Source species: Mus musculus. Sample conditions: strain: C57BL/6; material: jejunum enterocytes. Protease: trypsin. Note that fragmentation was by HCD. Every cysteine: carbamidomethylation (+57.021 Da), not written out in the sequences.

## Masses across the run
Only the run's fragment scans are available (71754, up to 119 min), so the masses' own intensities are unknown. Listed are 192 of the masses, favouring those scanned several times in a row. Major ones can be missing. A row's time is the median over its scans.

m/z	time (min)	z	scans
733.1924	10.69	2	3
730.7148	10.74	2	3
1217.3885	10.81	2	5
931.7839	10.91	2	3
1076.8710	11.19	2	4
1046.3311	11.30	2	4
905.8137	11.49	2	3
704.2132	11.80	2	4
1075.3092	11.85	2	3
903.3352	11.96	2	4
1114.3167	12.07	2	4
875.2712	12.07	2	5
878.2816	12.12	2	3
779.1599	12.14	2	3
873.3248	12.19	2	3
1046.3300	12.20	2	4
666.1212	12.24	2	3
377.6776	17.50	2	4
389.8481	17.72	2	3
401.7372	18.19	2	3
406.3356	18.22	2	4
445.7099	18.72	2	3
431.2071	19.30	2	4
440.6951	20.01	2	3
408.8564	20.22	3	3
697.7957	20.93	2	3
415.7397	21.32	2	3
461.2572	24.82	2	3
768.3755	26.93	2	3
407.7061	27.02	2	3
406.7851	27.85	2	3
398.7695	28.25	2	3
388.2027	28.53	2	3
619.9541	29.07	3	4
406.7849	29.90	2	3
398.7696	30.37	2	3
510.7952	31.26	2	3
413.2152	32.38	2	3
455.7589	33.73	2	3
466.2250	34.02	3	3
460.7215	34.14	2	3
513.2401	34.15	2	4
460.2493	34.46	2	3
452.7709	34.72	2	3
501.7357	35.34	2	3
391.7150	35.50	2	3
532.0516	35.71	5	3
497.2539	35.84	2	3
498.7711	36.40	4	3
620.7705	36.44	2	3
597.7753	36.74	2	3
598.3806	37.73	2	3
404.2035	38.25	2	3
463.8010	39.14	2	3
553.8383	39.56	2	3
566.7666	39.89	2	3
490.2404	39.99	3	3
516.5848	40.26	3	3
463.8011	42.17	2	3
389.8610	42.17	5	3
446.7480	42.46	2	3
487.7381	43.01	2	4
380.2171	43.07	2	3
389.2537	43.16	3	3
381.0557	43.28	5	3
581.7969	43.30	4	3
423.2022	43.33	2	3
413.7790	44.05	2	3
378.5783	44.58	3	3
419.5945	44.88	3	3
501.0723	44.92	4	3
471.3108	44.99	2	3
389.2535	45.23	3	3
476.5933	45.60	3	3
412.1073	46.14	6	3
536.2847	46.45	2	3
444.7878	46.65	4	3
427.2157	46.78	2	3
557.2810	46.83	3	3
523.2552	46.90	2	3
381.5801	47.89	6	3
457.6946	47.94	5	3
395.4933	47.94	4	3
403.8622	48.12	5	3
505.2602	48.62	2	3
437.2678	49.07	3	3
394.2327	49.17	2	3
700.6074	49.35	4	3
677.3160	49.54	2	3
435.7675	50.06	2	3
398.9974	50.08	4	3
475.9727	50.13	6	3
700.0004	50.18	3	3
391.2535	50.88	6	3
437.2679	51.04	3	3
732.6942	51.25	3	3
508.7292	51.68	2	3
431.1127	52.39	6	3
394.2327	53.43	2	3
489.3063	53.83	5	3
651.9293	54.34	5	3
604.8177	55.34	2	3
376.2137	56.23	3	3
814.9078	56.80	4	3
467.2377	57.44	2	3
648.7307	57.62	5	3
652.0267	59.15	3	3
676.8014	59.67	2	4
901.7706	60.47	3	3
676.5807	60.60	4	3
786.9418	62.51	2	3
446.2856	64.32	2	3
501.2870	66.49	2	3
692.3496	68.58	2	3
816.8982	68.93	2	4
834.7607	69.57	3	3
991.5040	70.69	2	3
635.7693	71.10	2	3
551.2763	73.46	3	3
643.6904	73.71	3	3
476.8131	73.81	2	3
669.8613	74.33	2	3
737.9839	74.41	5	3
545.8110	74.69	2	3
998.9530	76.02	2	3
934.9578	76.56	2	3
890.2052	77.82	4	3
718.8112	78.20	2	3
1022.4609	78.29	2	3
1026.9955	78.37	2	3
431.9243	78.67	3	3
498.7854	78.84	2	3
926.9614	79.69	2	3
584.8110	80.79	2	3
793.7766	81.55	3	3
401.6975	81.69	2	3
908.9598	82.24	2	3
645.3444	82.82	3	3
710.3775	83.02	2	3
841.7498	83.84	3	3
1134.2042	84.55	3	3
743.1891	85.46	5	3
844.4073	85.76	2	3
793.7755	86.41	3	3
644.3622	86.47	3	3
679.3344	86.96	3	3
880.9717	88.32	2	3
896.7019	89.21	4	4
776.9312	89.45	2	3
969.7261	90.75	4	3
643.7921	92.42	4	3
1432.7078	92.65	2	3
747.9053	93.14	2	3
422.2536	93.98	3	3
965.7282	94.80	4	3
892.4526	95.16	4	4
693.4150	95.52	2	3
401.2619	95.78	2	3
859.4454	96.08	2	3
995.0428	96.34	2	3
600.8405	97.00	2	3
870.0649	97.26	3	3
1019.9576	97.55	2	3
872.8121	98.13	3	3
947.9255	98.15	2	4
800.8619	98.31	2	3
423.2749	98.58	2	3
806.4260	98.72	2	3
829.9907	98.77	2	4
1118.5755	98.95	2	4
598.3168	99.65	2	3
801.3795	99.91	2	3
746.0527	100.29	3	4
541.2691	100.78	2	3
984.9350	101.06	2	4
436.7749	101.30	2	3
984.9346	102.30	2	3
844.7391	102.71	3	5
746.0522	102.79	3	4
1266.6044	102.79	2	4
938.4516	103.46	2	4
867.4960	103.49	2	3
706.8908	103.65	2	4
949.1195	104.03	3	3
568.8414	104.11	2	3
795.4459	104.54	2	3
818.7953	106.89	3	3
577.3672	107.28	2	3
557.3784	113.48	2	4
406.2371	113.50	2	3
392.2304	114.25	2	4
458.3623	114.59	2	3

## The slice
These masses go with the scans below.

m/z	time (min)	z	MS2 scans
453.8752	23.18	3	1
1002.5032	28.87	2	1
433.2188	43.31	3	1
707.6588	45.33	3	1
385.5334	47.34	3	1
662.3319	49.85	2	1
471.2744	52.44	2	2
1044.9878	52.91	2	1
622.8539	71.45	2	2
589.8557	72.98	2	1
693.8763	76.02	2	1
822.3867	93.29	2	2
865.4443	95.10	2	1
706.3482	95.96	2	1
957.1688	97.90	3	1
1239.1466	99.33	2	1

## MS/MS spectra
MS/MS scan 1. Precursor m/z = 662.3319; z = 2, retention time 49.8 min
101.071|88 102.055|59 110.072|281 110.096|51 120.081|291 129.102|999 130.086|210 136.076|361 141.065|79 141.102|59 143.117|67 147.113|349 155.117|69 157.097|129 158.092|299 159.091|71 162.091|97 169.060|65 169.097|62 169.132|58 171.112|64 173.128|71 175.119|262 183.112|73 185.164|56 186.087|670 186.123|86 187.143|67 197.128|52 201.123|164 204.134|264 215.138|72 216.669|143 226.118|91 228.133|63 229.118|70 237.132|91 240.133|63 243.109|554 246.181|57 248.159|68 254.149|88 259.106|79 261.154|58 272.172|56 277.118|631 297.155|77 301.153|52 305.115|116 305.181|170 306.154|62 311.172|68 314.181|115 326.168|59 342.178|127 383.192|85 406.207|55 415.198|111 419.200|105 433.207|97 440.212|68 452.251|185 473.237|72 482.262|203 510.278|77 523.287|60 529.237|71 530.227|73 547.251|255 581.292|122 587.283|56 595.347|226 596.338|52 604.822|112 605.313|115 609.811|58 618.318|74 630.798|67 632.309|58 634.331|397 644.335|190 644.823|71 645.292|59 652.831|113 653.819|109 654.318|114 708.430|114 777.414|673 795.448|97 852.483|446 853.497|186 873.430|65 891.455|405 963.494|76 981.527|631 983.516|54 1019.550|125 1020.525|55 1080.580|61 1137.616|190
Suggested sequence: (+26.02)-DYKNPVEFTGK
ID confidence: 65%
Interpreted peaks:
- y(1)-H2O, 129.102
- y(7), 777.414
- a(2), 277.118
- y(8), 891.455
- immonium Y, 136.076
- y(1), 147.113
- immonium F, 120.081
- y(2), 204.134
- b(4), 547.251
- y(1)-NH3, 130.086
- y(4), 452.251
- y(3), 305.181
- y(9), 1019.550
- y(5), 581.292
- b(2), 305.115
- prec-NH3^2 iso1, 654.318
- b(3)-H2O, 415.198
- prec-NH3^2, 653.819
- b(3), 433.207
- y(2)-H2O, 186.123
- y(9)^2, 510.278
- b(4)-NH3, 530.227
- int(PVEF), 473.237
- b(4)-H2O, 529.237
- int(NPV), 311.172
- int(NPVE), 440.212
- immonium E, 102.055
- int(PVE), 326.168
- int(YKN), 406.207

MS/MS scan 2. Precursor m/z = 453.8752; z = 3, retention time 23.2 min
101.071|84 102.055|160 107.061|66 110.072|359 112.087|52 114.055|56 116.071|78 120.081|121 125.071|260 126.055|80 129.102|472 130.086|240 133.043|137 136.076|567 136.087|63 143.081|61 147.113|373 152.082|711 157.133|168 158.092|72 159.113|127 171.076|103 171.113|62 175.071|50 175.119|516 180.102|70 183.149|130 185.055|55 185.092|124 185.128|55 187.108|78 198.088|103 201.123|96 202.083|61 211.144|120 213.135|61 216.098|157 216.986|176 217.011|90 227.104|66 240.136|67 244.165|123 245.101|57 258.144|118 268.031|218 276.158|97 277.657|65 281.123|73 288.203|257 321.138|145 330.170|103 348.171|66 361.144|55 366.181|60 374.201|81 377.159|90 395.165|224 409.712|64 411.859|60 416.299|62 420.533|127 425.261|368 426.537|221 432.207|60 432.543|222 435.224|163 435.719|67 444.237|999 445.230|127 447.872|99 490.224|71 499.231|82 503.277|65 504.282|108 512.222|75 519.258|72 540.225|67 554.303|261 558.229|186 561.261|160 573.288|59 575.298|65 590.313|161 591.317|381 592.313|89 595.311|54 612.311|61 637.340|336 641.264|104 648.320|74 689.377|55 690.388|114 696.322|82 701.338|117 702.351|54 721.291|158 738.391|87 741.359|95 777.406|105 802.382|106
Suggested sequence: (+42.01)-HTNYTM(+15.99)EHIR
ID confidence: 40%
Competing matches: (+42.01)-HTNYTM(+15.99)EHLR, probability 40%
Interpreted peaks (best match):
- a(1), 152.082
- immonium Y, 136.076
- y(1), 175.119
- y(3), 425.261
- immonium H, 110.072
- y(5)-CH4SO, 637.340
- y(4), 554.303
- y(2), 288.203
- b(3), 395.165
- prec-CH4SO^3, 432.543
- b(4), 558.229
- immonium E, 102.055
- b(5)-H2O^2, 321.138
- y(5), 701.338
- y(6), 802.382
- b(5)-H2O, 641.264
- b(3)^2, 198.088
- prec-H2O^3, 447.872
- b(3)-H2O, 377.159
- y(6)-CH4SO, 738.391
- b(2), 281.123
- y(1)-NH3, 158.092
- b(4)-H2O, 540.225
- y(4)^2, 277.657
- y(3)^2, 213.135
- immonium R-NH3, 112.087

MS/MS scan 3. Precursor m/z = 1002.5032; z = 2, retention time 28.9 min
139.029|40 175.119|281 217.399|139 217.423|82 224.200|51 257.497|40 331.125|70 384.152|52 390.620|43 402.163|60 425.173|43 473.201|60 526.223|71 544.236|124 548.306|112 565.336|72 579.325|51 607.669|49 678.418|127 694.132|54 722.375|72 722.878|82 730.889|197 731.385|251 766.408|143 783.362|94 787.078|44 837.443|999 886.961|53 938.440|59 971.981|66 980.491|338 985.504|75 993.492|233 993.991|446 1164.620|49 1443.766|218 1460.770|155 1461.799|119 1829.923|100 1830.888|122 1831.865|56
Suggested sequence: TGGDAAAPGAAGTQAELPHRR
ID confidence: 90%
Interpreted peaks:
- y(17)^2, 837.443
- prec-NH3^2, 993.991
- y(1), 175.119
- y(14)^2 iso1, 731.385
- prec-H2O^2, 993.492
- y(14)^2, 730.889
- y(14), 1460.770
- y(15)^2, 766.408
- y(5), 678.418
- b(7), 544.236
- y(4)-NH3, 548.306
- y(14)-NH3^2 iso1, 722.878
- y(14)-NH3^2, 722.375
- y(4), 565.336
- b(7)-H2O, 526.223
- b(4), 331.125
- b(6), 473.201
- b(5), 402.163
- b(5)-H2O, 384.152
- y(10), 1164.620

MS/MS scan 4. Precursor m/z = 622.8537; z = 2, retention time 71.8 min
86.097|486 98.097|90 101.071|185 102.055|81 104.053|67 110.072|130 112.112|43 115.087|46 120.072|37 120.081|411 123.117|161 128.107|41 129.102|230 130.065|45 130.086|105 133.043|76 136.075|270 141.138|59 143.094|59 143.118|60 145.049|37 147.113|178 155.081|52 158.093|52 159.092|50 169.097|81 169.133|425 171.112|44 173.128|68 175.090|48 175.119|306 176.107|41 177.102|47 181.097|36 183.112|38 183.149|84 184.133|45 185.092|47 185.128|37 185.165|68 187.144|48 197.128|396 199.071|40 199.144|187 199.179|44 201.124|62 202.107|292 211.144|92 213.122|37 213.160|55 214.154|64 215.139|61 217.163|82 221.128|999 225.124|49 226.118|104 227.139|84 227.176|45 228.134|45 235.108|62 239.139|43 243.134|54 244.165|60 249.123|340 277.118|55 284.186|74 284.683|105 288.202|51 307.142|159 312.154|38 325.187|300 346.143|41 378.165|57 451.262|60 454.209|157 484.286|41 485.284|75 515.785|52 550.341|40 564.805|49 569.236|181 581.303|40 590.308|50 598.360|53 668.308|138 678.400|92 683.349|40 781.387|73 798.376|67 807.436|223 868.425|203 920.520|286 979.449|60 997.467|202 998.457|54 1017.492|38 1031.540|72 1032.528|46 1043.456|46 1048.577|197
Suggested sequence: (+26.02)-VAQLEQVYIR
ID confidence: 80%
Interpreted peaks:
- immonium L/I, 86.097
- a(2), 169.133
- b(2), 197.128
- y(1), 175.119
- b(3), 325.187
- y(7), 920.520
- immonium Y, 136.075
- y(6), 807.436
- y(8), 1048.577
- immonium Q, 101.071
- a(1), 98.097
- immonium E, 102.055
- y(3), 451.262
- y(1)-NH3, 158.093
- y(8)-H2O^2, 515.785
- y(2), 288.202

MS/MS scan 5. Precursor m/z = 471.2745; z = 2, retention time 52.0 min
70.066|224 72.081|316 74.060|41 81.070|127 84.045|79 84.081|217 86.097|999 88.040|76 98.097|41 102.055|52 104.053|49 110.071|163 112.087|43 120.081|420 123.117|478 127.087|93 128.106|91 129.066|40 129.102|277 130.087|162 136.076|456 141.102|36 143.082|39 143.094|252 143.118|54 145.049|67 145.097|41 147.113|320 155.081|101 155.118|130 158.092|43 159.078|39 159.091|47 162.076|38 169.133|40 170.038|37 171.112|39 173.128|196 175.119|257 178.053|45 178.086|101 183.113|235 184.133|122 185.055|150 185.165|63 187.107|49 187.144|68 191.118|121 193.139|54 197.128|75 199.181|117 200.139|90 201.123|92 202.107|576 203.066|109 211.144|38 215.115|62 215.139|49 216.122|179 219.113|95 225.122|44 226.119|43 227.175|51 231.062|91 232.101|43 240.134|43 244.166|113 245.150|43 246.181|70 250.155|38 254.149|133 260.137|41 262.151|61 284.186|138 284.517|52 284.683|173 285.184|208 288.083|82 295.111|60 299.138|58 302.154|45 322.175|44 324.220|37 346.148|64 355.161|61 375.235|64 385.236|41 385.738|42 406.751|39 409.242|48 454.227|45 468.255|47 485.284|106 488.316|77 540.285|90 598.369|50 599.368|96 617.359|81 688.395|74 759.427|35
Suggested sequence: (+26.02)-VGAAEIISR
ID confidence: 70%
Interpreted peaks:
- immonium L/I, 86.097
- immonium V, 72.081
- y(1), 175.119
- b(2), 183.113
- b(3), 254.149
- a(2), 155.118
- y(5), 617.359
- immonium E-H2O, 84.045
- y(4), 488.316
- y(6), 688.395
- y(3), 375.235
- y(2), 262.151
- immonium E, 102.055
- b(5), 454.227
- y(1)-NH3, 158.092
- immonium R-NH3, 112.087
- a(1), 98.097
- y(7), 759.427

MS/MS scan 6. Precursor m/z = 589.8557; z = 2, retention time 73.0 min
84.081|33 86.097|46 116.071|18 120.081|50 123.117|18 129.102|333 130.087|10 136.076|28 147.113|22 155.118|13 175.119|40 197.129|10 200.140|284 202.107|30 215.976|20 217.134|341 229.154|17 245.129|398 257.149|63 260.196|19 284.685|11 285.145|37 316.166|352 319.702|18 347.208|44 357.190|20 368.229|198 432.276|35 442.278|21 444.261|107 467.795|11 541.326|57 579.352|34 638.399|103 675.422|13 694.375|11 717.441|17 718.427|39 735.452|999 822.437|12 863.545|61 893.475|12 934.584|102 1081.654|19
Suggested sequence: PFAKPPVGPLR
ID confidence: 99%
Interpreted peaks:
- y(7), 735.452
- b(2), 245.129
- b(3), 316.166
- a(2), 217.134
- int(AK), 200.140
- y(7)^2, 368.229
- b(4), 444.261
- y(6), 638.399
- y(9), 934.584
- y(8), 863.545
- y(10)^2, 541.326
- immonium F, 120.081
- immonium L/I, 86.097
- int(FAK), 347.208
- y(1), 175.119
- y(7)-NH3, 718.427
- y(8)^2, 432.276
- immonium K-NH3, 84.081
- y(4), 442.278
- y(10), 1081.654
- y(6)^2, 319.702
- y(9)^2, 467.795
- int(PV), 197.129

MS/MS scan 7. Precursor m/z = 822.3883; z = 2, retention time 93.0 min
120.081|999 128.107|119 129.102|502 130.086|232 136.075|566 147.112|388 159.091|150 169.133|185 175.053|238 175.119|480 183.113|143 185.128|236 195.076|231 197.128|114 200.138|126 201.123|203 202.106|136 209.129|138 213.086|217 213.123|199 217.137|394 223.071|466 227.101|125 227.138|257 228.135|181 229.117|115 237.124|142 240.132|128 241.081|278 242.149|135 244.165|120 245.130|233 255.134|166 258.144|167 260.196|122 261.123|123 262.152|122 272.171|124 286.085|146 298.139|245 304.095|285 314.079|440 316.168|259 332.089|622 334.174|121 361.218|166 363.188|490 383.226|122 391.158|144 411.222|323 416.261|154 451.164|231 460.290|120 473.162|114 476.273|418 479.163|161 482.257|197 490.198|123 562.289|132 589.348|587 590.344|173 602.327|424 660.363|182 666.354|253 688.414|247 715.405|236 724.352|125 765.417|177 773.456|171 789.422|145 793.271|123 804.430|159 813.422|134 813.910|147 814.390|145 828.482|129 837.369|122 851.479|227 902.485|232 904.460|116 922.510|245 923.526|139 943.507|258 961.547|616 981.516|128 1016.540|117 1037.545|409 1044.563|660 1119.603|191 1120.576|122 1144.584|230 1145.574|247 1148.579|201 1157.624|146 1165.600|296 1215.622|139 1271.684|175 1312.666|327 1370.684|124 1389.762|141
Suggested sequence: unidentified

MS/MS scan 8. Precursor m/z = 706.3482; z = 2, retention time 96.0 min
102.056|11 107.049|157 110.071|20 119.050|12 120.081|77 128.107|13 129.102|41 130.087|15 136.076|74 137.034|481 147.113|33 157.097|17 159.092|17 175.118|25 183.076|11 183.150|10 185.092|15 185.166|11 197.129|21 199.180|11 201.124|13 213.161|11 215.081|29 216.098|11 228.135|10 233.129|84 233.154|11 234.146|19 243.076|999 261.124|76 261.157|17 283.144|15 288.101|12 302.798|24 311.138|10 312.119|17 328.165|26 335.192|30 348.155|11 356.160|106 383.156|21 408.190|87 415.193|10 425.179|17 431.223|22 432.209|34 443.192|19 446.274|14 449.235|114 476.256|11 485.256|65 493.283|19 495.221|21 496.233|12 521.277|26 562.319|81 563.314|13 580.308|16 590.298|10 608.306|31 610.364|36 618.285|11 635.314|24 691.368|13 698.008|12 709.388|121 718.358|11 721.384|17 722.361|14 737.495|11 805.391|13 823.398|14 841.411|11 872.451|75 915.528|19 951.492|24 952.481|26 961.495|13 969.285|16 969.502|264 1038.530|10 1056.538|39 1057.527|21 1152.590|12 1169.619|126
Suggested sequence: not identified

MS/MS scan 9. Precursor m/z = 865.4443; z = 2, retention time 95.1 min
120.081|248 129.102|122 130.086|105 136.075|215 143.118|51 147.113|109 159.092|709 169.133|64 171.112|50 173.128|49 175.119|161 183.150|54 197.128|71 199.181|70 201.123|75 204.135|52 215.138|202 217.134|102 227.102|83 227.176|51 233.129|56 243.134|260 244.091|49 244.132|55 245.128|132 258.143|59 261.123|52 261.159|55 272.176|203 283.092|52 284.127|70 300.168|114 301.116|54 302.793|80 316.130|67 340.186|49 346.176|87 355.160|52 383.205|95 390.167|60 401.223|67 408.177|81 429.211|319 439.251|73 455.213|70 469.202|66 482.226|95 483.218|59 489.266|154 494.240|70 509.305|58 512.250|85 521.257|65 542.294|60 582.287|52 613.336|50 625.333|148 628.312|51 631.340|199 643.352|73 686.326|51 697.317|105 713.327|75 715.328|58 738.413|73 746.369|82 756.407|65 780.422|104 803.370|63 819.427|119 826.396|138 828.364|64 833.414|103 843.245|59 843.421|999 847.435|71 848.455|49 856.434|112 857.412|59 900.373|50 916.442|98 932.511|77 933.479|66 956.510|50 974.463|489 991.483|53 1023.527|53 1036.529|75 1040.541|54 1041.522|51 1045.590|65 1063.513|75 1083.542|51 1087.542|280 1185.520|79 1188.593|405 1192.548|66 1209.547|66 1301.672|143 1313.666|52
Suggested sequence: LEWLTLMPDAANLDK
ID confidence: 99%
Interpreted peaks:
- y(8), 843.421
- immonium W, 159.092
- y(9), 974.463
- y(11), 1188.593
- b(3), 429.211
- y(10), 1087.542
- b(2), 243.134
- int(WL-CO), 272.176
- a(2), 215.138
- y(6), 631.340
- y(4), 489.266
- b(5)-H2O, 625.333
- y(12), 1301.672
- y(8)-NH3, 826.396
- y(1)-H2O, 129.102
- int(WL), 300.168
- prec-H2O^2, 856.434
- y(1), 147.113
- y(1)-NH3, 130.086
- int(TLM), 346.176
- y(7), 746.369
- b(6)-H2O, 738.413
- b(5), 643.352
- int(PDA), 284.127
- a(3), 401.223
- int(EW), 316.130
- int(PDAAN), 469.202
- b(4), 542.294
- y(2)-H2O, 244.132
- int(PDAA), 355.160
- int(PDAANL), 582.287
- y(6)-H2O, 613.336

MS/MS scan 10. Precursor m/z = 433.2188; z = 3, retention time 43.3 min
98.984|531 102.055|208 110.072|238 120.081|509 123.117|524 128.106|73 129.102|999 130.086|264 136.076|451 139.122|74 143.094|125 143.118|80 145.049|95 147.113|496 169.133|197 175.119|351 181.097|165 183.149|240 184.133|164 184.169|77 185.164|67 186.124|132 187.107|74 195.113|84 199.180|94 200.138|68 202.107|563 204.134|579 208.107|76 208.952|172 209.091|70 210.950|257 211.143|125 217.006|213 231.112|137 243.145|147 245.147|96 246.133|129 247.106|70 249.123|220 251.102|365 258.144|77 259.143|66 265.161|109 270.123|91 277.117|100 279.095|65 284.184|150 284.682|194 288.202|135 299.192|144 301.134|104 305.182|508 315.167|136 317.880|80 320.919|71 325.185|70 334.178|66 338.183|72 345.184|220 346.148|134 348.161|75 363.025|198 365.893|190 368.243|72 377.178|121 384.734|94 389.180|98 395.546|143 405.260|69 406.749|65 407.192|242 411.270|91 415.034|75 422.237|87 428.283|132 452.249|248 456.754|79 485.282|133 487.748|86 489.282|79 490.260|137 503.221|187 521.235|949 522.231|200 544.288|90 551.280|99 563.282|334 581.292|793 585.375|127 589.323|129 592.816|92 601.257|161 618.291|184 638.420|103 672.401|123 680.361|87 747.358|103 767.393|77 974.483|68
Suggested sequence: DYKNPVEFTGK
ID confidence: 99%
Interpreted peaks:
- y(1)-H2O, 129.102
- b(4), 521.235
- y(5), 581.292
- y(2), 204.134
- immonium F, 120.081
- y(3), 305.182
- y(1), 147.113
- immonium Y, 136.076
- a(2), 251.102
- y(5)-H2O, 563.282
- y(1)-NH3, 130.086
- y(4), 452.249
- b(3), 407.192
- immonium E, 102.055
- b(4)-H2O, 503.221
- b(5), 618.291
- b(5)-NH3, 601.257
- y(2)-H2O, 186.124
- b(5)-NH3^2, 301.134
- b(3)-H2O, 389.180
- y(6), 680.361
- y(2)-NH3, 187.107
- b(2), 279.095

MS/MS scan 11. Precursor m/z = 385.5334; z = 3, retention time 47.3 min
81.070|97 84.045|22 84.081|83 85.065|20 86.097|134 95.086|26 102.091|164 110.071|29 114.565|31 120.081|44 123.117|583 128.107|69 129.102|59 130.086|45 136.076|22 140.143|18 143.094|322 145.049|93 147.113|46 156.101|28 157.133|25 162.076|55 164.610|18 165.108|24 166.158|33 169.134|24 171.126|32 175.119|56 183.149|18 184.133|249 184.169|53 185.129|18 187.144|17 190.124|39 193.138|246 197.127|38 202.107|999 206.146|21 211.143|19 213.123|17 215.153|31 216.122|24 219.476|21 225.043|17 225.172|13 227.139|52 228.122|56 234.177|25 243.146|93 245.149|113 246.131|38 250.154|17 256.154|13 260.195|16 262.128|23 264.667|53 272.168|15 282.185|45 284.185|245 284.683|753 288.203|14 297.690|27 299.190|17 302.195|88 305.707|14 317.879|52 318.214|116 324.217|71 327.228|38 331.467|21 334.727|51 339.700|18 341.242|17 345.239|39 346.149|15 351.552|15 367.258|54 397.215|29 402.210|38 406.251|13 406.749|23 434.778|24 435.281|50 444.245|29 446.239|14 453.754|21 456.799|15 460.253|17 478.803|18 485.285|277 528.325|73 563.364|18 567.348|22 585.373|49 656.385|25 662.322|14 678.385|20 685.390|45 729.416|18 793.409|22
Suggested sequence: M(+15.99)TLDDFRIK
ID confidence: 90%
Interpreted peaks:
- immonium L/I, 86.097
- immonium K-NH3, 84.081
- y(1)-H2O, 129.102
- y(1), 147.113
- y(1)-NH3, 130.086
- y(4)^2, 282.185
- immonium F, 120.081
- y(6)^2, 397.215
- y(6), 793.409
- y(7)^2, 453.754
- y(5), 678.385
- y(5)^2, 339.700
- y(4), 563.364
- y(2), 260.195

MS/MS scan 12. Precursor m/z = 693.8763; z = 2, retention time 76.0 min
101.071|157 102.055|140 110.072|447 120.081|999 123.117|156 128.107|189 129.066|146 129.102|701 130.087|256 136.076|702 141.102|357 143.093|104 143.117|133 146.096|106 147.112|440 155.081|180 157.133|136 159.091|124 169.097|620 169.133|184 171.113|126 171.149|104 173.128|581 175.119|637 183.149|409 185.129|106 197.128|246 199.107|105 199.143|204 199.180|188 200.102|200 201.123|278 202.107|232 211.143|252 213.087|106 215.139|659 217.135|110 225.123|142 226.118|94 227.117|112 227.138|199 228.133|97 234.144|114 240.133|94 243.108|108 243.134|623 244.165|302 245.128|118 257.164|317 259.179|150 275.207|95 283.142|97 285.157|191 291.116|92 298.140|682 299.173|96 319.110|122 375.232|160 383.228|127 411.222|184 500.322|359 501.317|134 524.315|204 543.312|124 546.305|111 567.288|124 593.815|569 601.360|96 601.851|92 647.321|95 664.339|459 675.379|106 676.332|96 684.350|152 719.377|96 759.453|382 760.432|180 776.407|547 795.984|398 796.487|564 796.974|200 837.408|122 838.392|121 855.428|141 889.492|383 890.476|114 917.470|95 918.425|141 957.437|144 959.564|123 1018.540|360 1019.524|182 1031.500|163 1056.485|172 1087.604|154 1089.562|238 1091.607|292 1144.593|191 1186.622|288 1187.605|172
Suggested sequence: SLPAELGNMVSLR
ID confidence: 99%
Interpreted peaks:
- y(1), 175.119
- a(2), 173.128
- y(11)^2, 593.815
- y(7), 776.407
- y(8), 889.492
- y(9), 1018.540
- y(11), 1186.622
- b(2), 201.123
- y(10), 1089.562
- y(3), 375.232
- immonium E, 102.055
- y(6), 719.377

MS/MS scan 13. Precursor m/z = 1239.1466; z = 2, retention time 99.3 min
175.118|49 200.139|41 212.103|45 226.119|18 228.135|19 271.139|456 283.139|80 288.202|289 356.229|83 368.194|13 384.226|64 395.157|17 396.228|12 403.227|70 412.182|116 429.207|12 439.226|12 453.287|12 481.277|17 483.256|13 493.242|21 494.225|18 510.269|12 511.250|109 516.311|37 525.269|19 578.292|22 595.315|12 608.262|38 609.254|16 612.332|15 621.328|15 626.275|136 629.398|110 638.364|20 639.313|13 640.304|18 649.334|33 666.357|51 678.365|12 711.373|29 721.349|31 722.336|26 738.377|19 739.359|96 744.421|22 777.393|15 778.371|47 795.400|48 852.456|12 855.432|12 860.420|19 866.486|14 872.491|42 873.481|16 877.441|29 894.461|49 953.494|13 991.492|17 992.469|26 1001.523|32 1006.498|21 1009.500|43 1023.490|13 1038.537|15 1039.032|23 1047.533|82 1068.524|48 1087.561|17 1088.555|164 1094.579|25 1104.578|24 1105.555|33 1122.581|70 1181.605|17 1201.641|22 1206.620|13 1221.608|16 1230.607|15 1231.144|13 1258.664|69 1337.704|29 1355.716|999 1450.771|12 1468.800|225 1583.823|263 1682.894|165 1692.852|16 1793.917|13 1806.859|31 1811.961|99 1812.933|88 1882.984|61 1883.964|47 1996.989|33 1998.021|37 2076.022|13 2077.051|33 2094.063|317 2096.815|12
Suggested sequence: GVNLPNAEVDLPGLSEQDLLDLR
ID confidence: 99%
Interpreted peaks:
- y(12), 1355.716
- b(3), 271.139
- y(19), 2094.063
- y(2), 288.202
- y(14), 1583.823
- y(13), 1468.800
- y(15), 1682.894
- y(9), 1088.555
- int(PNAEVD), 626.275
- int(PNAE), 412.182
- y(5), 629.398
- int(PNAEV), 511.250
- y(16), 1811.961
- a(4), 356.229
- y(19)^2, 1047.533
- int(PNA), 283.139
- b(11), 1122.581
- y(3), 403.227
- y(11), 1258.664
- b(4), 384.226
- y(17), 1882.984
- b(7), 666.357
- b(9), 894.461
- y(1), 175.118
- b(8), 795.400
- b(8)-NH3, 778.371
- int(PN), 212.103
- b(10), 1009.500
- y(7), 872.491
- int(NL-CO), 200.139
- y(4), 516.311
- b(11)-NH3, 1105.555
- y(19)-NH3, 2077.051
- y(18), 1996.989
- b(7)-NH3, 649.334
- y(8), 1001.523
- b(9)-NH3, 877.441
- y(12)-H2O, 1337.704
- b(10)-NH3, 992.469
- a(11), 1094.579
- b(11)-H2O, 1104.578
- y(19)-NH3^2, 1039.032
- b(6)-NH3, 578.292
- y(10), 1201.641
- y(6), 744.421
- a(7), 638.364
- int(NL), 228.135
- b(5), 481.277
- b(10)-H2O, 991.492
- y(11)-NH3^2, 621.328
- b(8)-H2O, 777.393
- y(19)-H2O^2, 1038.537
- y(16)-H2O, 1793.917
- y(19)-H2O, 2076.022
- y(12)^2, 678.365
- y(13)-H2O, 1450.771
- int(NLPN), 439.226
- b(6), 595.315

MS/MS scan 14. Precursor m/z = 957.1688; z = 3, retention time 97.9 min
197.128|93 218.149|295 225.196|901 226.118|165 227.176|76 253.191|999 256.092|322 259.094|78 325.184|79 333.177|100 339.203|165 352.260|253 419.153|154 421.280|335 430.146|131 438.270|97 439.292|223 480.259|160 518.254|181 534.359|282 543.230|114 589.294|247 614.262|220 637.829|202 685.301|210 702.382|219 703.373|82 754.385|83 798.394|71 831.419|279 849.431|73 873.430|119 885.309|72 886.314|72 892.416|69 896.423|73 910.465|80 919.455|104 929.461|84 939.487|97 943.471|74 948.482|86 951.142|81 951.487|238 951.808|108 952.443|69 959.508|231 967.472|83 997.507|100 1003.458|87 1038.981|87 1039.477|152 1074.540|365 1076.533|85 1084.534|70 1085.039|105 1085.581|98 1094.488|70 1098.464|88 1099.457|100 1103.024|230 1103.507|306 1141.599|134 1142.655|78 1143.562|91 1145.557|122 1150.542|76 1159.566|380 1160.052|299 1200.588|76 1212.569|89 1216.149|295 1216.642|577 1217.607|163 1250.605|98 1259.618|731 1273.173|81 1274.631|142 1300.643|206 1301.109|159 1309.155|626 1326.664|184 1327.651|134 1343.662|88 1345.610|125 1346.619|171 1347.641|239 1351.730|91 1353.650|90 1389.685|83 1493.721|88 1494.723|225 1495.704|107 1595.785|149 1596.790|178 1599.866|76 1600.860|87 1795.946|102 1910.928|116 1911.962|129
Suggested sequence: (+26.02)-ILVSLLQASRDEEDTVDKELAGQDAK
ID confidence: 80%
Interpreted peaks:
- b(2), 253.191
- a(2), 225.196
- y(23)^2, 1259.618
- y(24)^2, 1309.155
- y(21)^2, 1159.566
- y(10), 1074.540
- b(4)-H2O, 421.280
- y(2), 218.149
- b(5)-H2O, 534.359
- y(8), 831.419
- b(3), 352.260
- y(6), 589.294
- prec-NH3^3, 951.487
- y(9), 959.508
- y(20)^2, 1103.024
- b(4), 439.292
- y(7), 702.382
- y(24)-NH3^2, 1300.643
- y(12)^2, 637.829
- b(24)^2, 1326.664
- y(5), 518.254
- y(9)^2, 480.259
- y(19)^2 iso1, 1039.477
- b(16), 1795.946
- y(3), 333.177
- y(23)-H2O^2, 1250.605
- y(19)^2, 1038.981
- y(18)^2, 1003.458
- y(13), 1389.685
- prec-H2O^3, 951.142
- int(EE), 259.094
- y(21)-H2O^2, 1150.542
- int(LL), 227.176
- y(20)-NH3^2, 1094.488

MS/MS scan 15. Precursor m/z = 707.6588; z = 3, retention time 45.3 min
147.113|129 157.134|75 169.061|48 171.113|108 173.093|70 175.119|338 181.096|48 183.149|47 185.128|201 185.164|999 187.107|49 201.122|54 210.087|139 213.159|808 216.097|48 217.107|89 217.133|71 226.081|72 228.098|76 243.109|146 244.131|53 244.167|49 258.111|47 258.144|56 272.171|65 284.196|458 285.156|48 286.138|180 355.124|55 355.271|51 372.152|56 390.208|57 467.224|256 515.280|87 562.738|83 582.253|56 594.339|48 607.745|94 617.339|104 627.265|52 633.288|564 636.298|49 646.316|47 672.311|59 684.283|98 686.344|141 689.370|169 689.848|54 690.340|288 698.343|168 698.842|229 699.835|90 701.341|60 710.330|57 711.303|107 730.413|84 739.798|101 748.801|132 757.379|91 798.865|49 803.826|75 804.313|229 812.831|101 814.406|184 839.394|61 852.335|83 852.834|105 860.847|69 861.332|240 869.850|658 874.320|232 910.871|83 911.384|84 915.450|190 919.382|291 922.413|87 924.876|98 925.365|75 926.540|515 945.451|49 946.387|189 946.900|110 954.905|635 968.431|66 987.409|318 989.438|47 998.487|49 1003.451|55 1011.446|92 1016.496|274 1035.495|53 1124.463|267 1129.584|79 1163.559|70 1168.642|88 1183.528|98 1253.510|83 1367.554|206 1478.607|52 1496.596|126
Suggested sequence: unknown

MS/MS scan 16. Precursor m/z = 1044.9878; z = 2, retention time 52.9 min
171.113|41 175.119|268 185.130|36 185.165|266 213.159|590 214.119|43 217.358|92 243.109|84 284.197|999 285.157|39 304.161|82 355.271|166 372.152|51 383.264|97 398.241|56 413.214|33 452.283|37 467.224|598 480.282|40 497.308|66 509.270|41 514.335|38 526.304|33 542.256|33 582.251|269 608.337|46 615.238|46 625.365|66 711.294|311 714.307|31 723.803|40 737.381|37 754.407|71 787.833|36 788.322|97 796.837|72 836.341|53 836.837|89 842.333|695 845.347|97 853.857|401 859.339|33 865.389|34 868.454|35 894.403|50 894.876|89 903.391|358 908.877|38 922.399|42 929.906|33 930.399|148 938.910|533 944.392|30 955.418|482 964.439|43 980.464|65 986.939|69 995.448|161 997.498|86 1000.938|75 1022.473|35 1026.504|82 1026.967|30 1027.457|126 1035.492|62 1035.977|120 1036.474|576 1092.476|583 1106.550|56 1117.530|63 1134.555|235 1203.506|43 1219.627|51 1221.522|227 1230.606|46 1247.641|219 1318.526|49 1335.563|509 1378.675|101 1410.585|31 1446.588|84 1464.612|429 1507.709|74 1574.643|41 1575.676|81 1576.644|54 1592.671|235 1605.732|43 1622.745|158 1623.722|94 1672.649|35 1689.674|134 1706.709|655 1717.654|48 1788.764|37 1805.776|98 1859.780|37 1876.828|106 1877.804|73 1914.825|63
Suggested sequence: VLAVNQENEHLMEDYER
ID confidence: 99%
Interpreted peaks:
- b(3), 284.197
- y(6), 842.333
- y(13), 1706.709
- y(3), 467.224
- b(2), 213.159
- y(8), 1092.476
- prec-NH3^2, 1036.474
- y(15)^2, 938.910
- y(10), 1335.563
- y(7), 955.418
- y(11), 1464.612
- y(13)^2, 853.857
- y(14)^2, 903.391
- y(5), 711.294
- y(4), 582.251
- y(1), 175.119
- a(2), 185.165
- b(10), 1134.555
- y(12), 1592.671
- y(9), 1221.522
- b(11), 1247.641
- a(4), 355.271
- y(16)^2, 995.448
- b(14), 1622.745
- y(15)-NH3^2, 930.399
- y(13)-NH3, 1689.674
- prec-H2O^2, 1035.977
- b(12), 1378.675
- y(14), 1805.776
- y(12)-NH3^2, 788.322
- b(4), 383.264
- y(13)-NH3^2, 845.347
- y(14)-NH3^2, 894.876
- b(9), 997.498
- y(11)-H2O, 1446.588
- int(NQ), 243.109
- y(2), 304.161
- b(13), 1507.709
- y(12)^2, 796.837
- b(7), 754.407
- y(16)-NH3^2, 986.939
- b(6), 625.365
- b(5), 497.308
- b(9)-NH3, 980.464
- b(10)-NH3, 1117.530
- int(LAVN), 398.241
- a(10), 1106.550
- int(NQE), 372.152
- y(10)-NH3, 1318.526
- b(6)-NH3, 608.337
- b(11)-NH3, 1230.606
- b(14)-NH3, 1605.732
- int(VN), 214.119
- y(9)-H2O, 1203.506
- int(AV), 171.113
- y(12)-H2O, 1574.643
- b(5)-NH3, 480.282
- y(11)-H2O^2, 723.803
- int(AVN), 285.157
- y(15)-NH3, 1859.780
- b(7)-NH3, 737.381
- y(14)-NH3, 1788.764
- int(LA), 185.130
- y(12)-H2O^2, 787.833
- b(8), 868.454
- int(AVNQ), 413.214
- y(15)-H2O^2, 929.906

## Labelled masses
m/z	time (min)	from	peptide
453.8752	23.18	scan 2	(+42.01)-HTNYTM(+15.99)EHIR (I or L uncertain)
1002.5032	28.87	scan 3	TGGDAAAPGAAGTQAELPHRR
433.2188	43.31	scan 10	DYKNPVEFTGK
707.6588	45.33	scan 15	unassigned
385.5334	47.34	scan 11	M(+15.99)TLDDFRIK
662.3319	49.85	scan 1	(+26.02)-DYKNPVEFTGK (uncertain)
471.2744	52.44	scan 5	(+26.02)-VGAAEIISR (uncertain)
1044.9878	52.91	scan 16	VLAVNQENEHLMEDYER
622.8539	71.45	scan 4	(+26.02)-VAQLEQVYIR (uncertain)
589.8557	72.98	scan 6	PFAKPPVGPLR
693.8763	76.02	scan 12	SLPAELGNMVSLR
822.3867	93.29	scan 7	unassigned
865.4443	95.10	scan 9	LEWLTLMPDAANLDK
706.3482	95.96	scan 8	unassigned
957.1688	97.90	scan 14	(+26.02)-ILVSLLQASRDEEDTVDKELAGQDAK (uncertain)
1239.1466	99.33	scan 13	GVNLPNAEVDLPGLSEQDLLDLR